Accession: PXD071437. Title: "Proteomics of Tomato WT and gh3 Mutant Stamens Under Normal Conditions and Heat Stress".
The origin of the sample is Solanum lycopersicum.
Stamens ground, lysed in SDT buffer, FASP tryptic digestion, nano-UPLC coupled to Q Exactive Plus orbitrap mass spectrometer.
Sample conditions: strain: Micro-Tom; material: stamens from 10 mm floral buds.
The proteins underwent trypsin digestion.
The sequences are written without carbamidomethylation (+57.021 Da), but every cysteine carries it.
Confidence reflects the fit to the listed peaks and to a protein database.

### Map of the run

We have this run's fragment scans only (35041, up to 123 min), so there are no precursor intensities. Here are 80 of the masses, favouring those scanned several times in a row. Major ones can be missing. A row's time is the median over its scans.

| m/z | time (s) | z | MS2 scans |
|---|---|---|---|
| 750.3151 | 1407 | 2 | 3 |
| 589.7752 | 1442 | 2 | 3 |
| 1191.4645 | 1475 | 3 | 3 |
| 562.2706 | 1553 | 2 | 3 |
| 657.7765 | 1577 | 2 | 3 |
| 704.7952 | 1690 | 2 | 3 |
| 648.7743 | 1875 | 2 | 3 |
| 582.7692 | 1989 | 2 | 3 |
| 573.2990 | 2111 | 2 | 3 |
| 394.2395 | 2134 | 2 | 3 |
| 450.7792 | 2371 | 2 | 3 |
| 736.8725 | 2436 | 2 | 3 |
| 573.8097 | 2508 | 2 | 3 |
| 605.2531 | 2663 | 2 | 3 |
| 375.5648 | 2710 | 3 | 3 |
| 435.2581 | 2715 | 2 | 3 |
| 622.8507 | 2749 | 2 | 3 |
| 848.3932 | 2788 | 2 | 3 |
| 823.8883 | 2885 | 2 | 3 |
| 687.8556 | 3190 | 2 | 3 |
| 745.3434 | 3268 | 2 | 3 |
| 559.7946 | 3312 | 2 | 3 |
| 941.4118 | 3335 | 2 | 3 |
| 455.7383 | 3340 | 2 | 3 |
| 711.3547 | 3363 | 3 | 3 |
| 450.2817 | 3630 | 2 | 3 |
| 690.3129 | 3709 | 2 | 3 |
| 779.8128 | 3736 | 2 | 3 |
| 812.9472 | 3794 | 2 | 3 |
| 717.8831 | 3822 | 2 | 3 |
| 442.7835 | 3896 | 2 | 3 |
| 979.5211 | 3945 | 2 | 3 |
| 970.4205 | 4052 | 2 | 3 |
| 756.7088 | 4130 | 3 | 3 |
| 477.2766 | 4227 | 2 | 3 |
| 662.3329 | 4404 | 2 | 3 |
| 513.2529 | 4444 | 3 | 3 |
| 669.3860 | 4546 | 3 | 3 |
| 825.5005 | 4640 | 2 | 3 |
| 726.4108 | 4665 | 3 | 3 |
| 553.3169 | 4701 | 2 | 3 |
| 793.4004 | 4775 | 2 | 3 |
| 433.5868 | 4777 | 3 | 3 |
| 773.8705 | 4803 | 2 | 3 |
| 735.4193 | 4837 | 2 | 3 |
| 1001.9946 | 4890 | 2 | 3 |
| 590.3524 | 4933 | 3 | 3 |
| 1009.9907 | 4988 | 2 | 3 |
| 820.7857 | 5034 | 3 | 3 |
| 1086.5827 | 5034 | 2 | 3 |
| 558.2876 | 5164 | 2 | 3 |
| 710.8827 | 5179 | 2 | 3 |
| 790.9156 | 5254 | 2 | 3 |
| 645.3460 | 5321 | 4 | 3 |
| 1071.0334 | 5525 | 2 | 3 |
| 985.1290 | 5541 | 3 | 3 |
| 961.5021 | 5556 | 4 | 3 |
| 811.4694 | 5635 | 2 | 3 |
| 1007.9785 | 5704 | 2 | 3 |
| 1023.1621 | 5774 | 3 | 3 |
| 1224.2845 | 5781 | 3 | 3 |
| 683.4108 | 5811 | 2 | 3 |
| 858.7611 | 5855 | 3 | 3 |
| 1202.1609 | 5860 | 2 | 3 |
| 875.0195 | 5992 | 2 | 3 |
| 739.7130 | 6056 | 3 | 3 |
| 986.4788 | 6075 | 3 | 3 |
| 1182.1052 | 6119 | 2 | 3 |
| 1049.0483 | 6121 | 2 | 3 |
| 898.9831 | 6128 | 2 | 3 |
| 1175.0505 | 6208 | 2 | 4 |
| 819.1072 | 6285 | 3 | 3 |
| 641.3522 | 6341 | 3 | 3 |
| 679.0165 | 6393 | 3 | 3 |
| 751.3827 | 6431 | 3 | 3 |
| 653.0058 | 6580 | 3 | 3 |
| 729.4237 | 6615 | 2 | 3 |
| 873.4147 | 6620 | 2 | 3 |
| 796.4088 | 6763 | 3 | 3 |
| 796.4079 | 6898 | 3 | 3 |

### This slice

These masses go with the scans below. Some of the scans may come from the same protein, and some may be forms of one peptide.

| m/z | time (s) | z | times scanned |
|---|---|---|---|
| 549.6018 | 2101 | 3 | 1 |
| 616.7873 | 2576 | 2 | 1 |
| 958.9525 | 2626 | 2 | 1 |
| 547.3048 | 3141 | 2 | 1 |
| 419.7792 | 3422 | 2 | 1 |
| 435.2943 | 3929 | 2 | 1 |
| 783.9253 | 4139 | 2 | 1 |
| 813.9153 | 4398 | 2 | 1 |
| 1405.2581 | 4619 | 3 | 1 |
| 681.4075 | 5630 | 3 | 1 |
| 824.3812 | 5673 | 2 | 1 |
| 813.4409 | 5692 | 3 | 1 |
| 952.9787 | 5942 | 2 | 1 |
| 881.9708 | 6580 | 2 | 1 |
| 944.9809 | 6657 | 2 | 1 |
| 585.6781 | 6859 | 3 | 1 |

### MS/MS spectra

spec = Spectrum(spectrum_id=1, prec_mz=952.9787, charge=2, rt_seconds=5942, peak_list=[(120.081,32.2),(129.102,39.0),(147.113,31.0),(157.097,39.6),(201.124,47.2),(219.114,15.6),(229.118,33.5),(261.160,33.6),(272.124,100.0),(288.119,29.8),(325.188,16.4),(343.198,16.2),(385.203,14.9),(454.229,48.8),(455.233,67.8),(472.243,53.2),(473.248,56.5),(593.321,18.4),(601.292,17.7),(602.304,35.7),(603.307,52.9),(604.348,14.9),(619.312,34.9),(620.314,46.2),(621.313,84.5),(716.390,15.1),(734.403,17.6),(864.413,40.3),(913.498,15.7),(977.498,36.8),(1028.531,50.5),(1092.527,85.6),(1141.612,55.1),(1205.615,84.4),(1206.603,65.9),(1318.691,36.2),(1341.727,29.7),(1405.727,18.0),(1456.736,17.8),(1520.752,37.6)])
Candidates:
- GVDLDSLLDLNM[Oxidation]DELVK: almost certain, 99%
From: 40S ribosomal protein S15 (LOC101244902, A0A3Q7I723)
Marked peaks: 272.124 b3, 1092.527 y9, 1205.615 y10, 1141.612 y10-CH4SO, 603.307 y10^2, 1028.531 y9-CH4SO, 864.413 y7, 157.097 b2, 129.102 a2, 1520.752 y13, 977.498 y8, 1318.691 y11, 147.113 y1, 1341.727 y12-CH4SO, 1405.727 y12, 913.498 y8-CH4SO

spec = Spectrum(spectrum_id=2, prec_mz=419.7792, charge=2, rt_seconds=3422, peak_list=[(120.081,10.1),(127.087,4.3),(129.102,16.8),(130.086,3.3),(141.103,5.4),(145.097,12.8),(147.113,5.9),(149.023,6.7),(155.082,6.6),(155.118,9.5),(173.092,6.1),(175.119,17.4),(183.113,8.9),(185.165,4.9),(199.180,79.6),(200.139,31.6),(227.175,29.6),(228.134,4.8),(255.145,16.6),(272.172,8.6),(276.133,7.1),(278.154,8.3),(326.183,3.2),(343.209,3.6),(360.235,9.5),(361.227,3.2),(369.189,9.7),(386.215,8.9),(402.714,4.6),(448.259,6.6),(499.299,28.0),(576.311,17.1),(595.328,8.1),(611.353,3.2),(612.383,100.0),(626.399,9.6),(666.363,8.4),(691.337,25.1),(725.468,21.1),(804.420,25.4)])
Candidates:
- IILINPR: almost certain, 99%
From: STAS domain-containing protein (A0A3Q7J3A4)
Marked peaks: 612.383 y5, 199.180 a2, 200.139 internal-IN-CO, 227.175 b2, 499.299 y4, 725.468 y6, 175.119 y1, 255.145 y2-NH3, 369.189 y3-NH3, 386.215 y3, 272.172 y2, 228.134 internal-IN

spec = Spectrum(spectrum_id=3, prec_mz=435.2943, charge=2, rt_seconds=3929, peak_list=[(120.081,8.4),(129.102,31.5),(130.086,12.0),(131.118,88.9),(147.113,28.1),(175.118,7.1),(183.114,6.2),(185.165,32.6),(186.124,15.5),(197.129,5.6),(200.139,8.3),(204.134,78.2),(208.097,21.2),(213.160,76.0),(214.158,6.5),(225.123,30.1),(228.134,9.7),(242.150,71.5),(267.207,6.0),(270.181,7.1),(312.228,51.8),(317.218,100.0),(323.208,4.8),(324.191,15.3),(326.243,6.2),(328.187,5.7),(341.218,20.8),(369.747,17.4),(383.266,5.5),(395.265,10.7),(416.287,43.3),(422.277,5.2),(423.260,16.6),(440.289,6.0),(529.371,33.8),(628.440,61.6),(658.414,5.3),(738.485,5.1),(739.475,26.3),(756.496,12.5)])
Candidates:
- LQVLVLGK: almost certain, 99%
From: ADP/ATP translocase (LOC544050, A0A3Q7JN23)
Marked peaks: 317.218 y3, 204.134 y2, 213.160 internal-VL, 242.150 b2, 628.440 y6, 312.228 internal-VLV, 416.287 y4, 529.371 y5, 185.165 internal-VL-CO, 129.102 y1-H2O, 225.123 b2-NH3, 147.113 y1, 739.475 y7-NH3, 341.218 b3, 186.124 y2-H2O, 324.191 b3-NH3, 756.496 y7, 130.086 y1-NH3, 228.134 internal-QV, 200.139 internal-QV-CO, 270.181 internal-VLG, 214.158 a2, 326.243 internal-LVL, 440.289 internal-QVLV, 383.266 internal-LVLG, 323.208 b3-H2O

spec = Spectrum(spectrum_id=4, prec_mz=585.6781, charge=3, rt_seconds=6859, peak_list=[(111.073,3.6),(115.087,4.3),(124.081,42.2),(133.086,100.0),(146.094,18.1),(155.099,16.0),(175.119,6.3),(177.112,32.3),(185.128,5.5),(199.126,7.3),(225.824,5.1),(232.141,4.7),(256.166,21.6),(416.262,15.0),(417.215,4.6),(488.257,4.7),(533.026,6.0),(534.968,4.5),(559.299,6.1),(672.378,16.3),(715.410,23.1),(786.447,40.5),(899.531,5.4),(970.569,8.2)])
Candidates:
- AAIITAMIAIAEGIAIGR: almost certain, 99%
From: STAS domain-containing protein (A0A3Q7J3A4)
Marked peaks: 786.447 y8, 715.410 y7, 256.166 b3, 672.378 b7, 416.262 y4, 970.569 y10, 175.119 y1, 899.531 y9, 232.141 y2, 417.215 internal-ITAM, 115.087 a2

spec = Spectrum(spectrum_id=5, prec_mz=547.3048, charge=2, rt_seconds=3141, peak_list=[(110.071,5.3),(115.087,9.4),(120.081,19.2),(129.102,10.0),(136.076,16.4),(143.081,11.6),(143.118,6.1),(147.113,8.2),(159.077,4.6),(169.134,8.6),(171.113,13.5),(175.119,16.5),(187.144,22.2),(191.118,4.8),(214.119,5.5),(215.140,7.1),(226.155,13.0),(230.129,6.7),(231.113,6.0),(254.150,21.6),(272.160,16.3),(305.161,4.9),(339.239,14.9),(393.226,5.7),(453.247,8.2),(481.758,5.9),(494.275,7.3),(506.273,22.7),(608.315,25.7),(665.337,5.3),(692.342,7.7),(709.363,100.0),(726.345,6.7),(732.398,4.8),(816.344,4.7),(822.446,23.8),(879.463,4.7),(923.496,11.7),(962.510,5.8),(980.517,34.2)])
Candidates:
- LGTITNTAFR: almost certain, 99%
From: STAS domain-containing protein (A0A3Q7J3A4)
Marked peaks: 709.363 y6, 980.517 y9, 608.315 y5, 822.446 y7, 187.144 internal-TI-CO, 254.150 b3-H2O, 120.081 immonium F, 175.119 y1, 272.160 b3, 171.113 b2, 923.496 y8, 453.247 y8-H2O^2, 692.342 y6-NH3, 494.275 y4, 215.140 internal-TI, 143.118 a2, 481.758 y9-H2O^2, 962.510 y9-H2O, 393.226 y3, 305.161 y2-NH3, 159.077 internal-GT

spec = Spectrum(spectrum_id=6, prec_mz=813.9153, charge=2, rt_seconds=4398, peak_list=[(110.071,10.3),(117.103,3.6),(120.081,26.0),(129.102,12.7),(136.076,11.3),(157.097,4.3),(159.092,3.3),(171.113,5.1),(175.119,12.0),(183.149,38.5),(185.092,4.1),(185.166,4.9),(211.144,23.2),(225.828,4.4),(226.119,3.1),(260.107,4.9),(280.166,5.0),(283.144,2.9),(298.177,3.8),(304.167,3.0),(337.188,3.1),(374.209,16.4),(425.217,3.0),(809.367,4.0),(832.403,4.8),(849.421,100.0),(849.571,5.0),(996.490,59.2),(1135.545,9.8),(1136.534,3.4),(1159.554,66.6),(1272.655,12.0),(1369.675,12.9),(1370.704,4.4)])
Candidates:
- LGSPIYFPNSNYVR: almost certain, 99%
From: STAS domain-containing protein (A0A3Q7J3A4)
Marked peaks: 849.421 y7, 1159.554 y9, 996.490 y8, 183.149 internal-PI-CO, 120.081 immonium F, 211.144 internal-PI, 374.209 internal-PIY, 175.119 y1, 136.076 immonium Y, 171.113 b2, 280.166 internal-SPI-H2O, 832.403 y7-NH3, 157.097 internal-SP-CO, 185.092 internal-SP, 298.177 internal-SPI, 337.188 b4-H2O, 425.217 y7^2

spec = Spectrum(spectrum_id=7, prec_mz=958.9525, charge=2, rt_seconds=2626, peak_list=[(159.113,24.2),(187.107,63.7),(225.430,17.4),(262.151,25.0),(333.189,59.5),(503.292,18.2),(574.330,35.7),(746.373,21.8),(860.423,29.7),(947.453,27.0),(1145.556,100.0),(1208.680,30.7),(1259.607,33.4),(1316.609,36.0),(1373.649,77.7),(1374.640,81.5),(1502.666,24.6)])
Candidates:
- SVLDEGGGGPTSNGDAAVASR: almost certain, 99%
From: Uncharacterized protein (LOC101246490, A0A3Q7IPI1)
Marked peaks: 1145.556 y12, 1373.649 y16, 187.107 b2, 333.189 y3, 1316.609 y15, 574.330 y6, 1259.607 y14, 860.423 y9, 947.453 y10, 262.151 y2, 1502.666 y17, 159.113 a2, 746.373 y8, 503.292 y5

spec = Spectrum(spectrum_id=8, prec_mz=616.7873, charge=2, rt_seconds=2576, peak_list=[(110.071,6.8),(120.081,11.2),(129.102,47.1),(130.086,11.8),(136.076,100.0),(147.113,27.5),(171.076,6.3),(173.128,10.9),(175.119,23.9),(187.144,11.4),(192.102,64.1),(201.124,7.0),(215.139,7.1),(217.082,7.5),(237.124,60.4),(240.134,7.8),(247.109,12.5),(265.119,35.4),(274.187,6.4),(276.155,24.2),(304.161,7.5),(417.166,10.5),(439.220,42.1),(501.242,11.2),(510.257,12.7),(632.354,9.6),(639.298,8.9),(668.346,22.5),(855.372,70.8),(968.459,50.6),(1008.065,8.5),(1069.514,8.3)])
Candidates:
- YTISEEAYEK: almost certain, 99%
From: CAP-Gly domain-containing protein (LOC101252670, A0A3Q7FQC3)
Marked peaks: 136.076 immonium Y, 855.372 y7, 237.124 a2, 968.459 y8, 129.102 y1-H2O, 439.220 y3, 265.119 b2, 147.113 y1, 276.155 y2, 510.257 y4, 247.109 b2-H2O, 130.086 y1-NH3, 187.144 internal-TI-CO, 173.128 internal-IS-CO, 417.166 internal-SEEA, 639.298 y5, 1069.514 y9, 217.082 internal-SE, 215.139 internal-TI, 201.124 internal-IS

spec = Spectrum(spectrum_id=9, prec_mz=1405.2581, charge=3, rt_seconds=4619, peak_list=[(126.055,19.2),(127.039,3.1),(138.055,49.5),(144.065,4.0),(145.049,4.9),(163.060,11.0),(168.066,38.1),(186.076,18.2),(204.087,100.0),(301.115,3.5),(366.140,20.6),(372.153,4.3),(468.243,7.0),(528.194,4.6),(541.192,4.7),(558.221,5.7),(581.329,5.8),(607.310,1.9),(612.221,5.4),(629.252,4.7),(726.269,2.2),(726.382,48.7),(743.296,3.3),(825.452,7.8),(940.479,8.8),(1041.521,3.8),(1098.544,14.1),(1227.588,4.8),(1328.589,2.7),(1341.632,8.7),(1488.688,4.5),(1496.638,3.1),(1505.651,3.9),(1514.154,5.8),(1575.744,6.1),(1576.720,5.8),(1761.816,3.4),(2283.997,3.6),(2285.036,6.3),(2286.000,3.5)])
Candidates: no confident match

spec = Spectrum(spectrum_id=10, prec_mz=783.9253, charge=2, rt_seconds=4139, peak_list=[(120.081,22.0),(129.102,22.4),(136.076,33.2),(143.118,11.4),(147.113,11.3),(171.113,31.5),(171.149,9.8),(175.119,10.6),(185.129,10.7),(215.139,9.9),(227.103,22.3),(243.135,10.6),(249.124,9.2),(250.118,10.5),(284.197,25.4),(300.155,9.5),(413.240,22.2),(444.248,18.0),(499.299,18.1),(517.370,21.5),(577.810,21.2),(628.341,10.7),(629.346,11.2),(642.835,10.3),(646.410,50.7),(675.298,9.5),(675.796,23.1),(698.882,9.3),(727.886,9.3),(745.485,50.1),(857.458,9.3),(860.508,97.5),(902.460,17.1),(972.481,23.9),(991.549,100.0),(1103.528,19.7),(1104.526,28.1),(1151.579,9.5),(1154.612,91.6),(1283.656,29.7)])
Candidates: no reliable match

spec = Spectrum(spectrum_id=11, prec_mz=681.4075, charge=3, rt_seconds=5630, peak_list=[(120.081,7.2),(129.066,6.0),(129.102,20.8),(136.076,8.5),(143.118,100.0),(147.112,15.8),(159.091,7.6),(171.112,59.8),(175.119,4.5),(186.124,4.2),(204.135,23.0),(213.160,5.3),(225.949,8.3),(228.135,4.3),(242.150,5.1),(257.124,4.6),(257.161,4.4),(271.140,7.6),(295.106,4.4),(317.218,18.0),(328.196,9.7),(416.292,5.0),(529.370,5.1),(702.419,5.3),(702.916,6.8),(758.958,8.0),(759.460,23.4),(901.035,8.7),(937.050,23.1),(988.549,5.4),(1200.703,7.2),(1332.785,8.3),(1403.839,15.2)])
Against scan 3, this peptide measures about 1172.63 Da heavier. Recurring here: that scan's y1, y2, y3, y4 and y5.
Candidates:
- AVAGAGVLAGYDKLQVLVLGK: almost certain, 99%
From: ADP/ATP translocase (LOC544050, A0A3Q7JN23)
Marked peaks: 143.118 a2, 171.112 b2, 204.135 y2, 129.102 y1-H2O, 317.218 y3, 147.112 y1, 1403.839 y13, 901.035 y18^2, 136.076 immonium Y, 1332.785 y12, 758.958 y14^2, 702.916 y13^2+i, 129.066 internal-AG, 702.419 y13^2, 213.160 internal-VL, 529.370 y5, 242.150 b3, 416.292 y4, 257.124 internal-AGAG, 228.135 internal-QV, 186.124 y2-H2O

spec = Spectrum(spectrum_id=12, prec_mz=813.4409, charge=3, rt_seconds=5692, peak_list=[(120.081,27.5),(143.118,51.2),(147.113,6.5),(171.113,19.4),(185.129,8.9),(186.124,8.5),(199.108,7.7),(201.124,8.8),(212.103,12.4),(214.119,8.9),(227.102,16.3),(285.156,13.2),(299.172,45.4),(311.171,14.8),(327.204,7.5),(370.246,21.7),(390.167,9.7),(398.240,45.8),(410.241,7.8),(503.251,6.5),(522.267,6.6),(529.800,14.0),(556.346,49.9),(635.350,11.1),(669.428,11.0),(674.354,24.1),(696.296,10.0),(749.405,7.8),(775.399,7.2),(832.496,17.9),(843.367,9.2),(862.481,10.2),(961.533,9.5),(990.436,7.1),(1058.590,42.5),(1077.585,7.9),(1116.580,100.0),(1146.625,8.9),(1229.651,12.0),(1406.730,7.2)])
Candidates:
- GINPSSIHLINFSPEYLPNVVK: highly likely, 90%
From: STAS domain-containing protein (A0A3Q7J3A4)
Marked peaks: 143.118 a2, 556.346 y5, 1058.590 y9, 120.081 immonium F, 171.113 b2, 832.496 y7, 311.171 internal-PNV, 529.800 y9^2, 285.156 b3, 635.350 internal-PSSIHL, 669.428 y6, 390.167 internal-PEY, 961.533 y8, 1146.625 b11, 1077.585 y19^2, 410.241 internal-PNVV, 1406.730 y12, 522.267 internal-PSSIH, 147.113 y1, 503.251 internal-PEYL

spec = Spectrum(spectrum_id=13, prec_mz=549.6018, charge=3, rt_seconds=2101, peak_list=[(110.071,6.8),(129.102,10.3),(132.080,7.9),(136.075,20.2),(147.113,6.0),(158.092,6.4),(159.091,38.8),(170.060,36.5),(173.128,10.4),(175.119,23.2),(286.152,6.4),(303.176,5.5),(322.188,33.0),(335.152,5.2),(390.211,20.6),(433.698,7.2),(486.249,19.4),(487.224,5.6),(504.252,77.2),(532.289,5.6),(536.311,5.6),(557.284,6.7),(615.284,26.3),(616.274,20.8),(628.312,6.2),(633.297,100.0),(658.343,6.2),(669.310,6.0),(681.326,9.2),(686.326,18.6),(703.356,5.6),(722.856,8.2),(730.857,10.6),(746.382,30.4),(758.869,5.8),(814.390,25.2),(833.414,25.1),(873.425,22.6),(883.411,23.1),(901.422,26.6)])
Candidates:
- WVRDEQSLENSQR: almost certain, 99%
From: STAS domain-containing protein (A0A3Q7J3A4)
Marked peaks: 633.297 y5, 504.252 y4, 159.091 immonium W, 746.382 y6, 901.422 b7, 615.284 y5-H2O, 814.390 b6, 833.414 y7, 175.119 y1, 883.411 b7-H2O, 873.425 a7, 616.274 y5-NH3, 390.211 y3, 486.249 y4-H2O, 686.326 b5, 730.857 y12^2, 681.326 y11^2, 557.284 b4, 286.152 b2, 158.092 y1-NH3, 487.224 y4-NH3, 303.176 y2, 335.152 b5-NH3^2

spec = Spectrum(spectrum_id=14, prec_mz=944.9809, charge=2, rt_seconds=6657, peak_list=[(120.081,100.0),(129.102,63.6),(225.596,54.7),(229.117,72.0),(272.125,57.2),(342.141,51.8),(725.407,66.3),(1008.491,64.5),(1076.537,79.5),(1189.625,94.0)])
Against scan 1, this peptide measures about 16.00 Da lighter. Shared peaks include that scan's b3. Shifted by that mass: scan 1's y9 to 1076.537, y10 to 1189.625.
Candidates:
- GVDLDSLLDLNMDELVK: about even, 60%
- something else: about even, 40%
From: 40S ribosomal protein S15 (LOC101244902, A0A3Q7I723), if the peptide is right
Marked peaks: 1189.625 y10, 1076.537 y9, 229.117 internal-DL, 129.102 a2, 272.125 b3

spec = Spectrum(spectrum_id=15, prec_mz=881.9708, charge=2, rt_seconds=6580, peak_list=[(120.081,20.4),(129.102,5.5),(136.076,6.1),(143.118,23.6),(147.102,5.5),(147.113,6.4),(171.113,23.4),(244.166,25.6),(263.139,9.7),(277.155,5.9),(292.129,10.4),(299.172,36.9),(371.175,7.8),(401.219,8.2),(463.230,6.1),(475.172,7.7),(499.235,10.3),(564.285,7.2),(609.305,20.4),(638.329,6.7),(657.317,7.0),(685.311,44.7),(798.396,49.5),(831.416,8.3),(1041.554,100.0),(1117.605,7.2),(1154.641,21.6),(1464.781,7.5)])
Candidates:
- GIQYFIPICQWLPK: almost certain, 99%
From: STAS domain-containing protein (A0A3Q7J3A4)
Marked peaks: 1041.554 y8, 798.396 internal-PICQWL, 685.311 internal-PICQW, 299.172 b3, 244.166 y2, 143.118 a2, 171.113 b2, 1154.641 y9, 609.305 b5, 120.081 immonium F, 292.129 internal-QY, 499.235 internal-PICQ, 831.416 y6, 371.175 internal-PIC, 1464.781 y11, 147.113 y1, 136.076 immonium Y, 129.102 y1-H2O

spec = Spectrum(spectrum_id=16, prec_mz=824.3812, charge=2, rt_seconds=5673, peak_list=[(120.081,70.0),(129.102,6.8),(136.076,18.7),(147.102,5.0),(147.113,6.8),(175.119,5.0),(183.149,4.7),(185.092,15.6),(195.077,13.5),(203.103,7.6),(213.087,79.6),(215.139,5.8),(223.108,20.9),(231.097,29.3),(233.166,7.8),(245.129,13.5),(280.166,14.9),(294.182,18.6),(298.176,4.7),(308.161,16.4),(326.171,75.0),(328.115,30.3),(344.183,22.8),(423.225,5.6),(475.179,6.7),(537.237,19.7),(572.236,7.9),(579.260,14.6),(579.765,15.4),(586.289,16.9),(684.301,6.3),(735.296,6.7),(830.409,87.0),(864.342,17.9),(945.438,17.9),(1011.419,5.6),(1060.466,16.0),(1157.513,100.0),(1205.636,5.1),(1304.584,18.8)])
Candidates:
- ETLFPDDPFYEFK: almost certain, 99%
From: STAS domain-containing protein (A0A3Q7J3A4)
Marked peaks: 1157.513 y9, 830.409 y6, 213.087 b2-H2O, 326.171 b3-H2O, 120.081 immonium F, 328.115 internal-PDD, 231.097 b2, 344.183 b3, 537.237 internal-PFYE, 1304.584 y10, 136.076 immonium Y, 294.182 y2, 945.438 y7, 586.289 y4, 1060.466 y8, 579.765 y9^2+i, 579.260 y9^2, 245.129 internal-FP, 572.236 internal-PDDPF, 203.103 a2, 147.113 y1, 129.102 y1-H2O, 735.296 internal-PDDPFY, 684.301 internal-PFYEF, 215.139 internal-TL, 423.225 y3

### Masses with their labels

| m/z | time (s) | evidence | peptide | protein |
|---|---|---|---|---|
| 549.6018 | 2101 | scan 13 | WVRDEQSLENSQR | STAS domain-containing protein (A0A3Q7J3A4) |
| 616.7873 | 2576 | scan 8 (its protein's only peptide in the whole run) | YTISEEAYEK | CAP-Gly domain-containing protein (A0A3Q7FQC3) (rests on one peptide) |
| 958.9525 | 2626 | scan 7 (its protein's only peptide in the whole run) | SVLDEGGGGPTSNGDAAVASR | Uncharacterized protein (A0A3Q7IPI1) (rests on one peptide) |
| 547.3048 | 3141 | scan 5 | LGTITNTAFR | STAS domain-containing protein (A0A3Q7J3A4) |
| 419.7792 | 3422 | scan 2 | IILINPR | STAS domain-containing protein (A0A3Q7J3A4) |
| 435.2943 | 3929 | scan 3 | LQVLVLGK | ADP/ATP translocase (A0A3Q7JN23) |
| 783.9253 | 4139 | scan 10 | no label | - |
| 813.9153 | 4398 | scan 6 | LGSPIYFPNSNYVR | STAS domain-containing protein (A0A3Q7J3A4) |
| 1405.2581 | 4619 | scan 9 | no label | - |
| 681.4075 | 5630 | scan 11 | AVAGAGVLAGYDKLQVLVLGK | ADP/ATP translocase (A0A3Q7JN23) |
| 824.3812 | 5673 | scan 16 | ETLFPDDPFYEFK | STAS domain-containing protein (A0A3Q7J3A4) |
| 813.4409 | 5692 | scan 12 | GINPSSIHLINFSPEYLPNVVK | STAS domain-containing protein (A0A3Q7J3A4) |
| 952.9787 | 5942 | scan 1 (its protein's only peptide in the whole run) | GVDLDSLLDLNM[Oxidation]DELVK | 40S ribosomal protein S15 (A0A3Q7I723) (rests on one peptide) |
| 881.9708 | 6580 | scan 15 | GIQYFIPICQWLPK | STAS domain-containing protein (A0A3Q7J3A4) |
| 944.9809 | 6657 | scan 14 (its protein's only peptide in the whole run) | GVDLDSLLDLNMDELVK (uncertain) | 40S ribosomal protein S15 (A0A3Q7I723), if the peptide is right (rests on one peptide) |
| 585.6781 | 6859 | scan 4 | AAIITAMIAIAEGIAIGR | STAS domain-containing protein (A0A3Q7J3A4) |

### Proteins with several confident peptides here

- Scans 2, 4, 5, 6, 12, 13, 15 and 16: 8 peptides of STAS domain-containing protein (A0A3Q7J3A4). These scans cover residues 28-40, 432-445, 528-541, 787-826, 956-965, 1003-1015 and 1053-1059 of its 1063 residues.
- Scans 3 and 11: 2 peptides of ADP/ATP translocase (LOC544050, A0A3Q7JN23). These scans cover residues 359-379 of its 386 residues.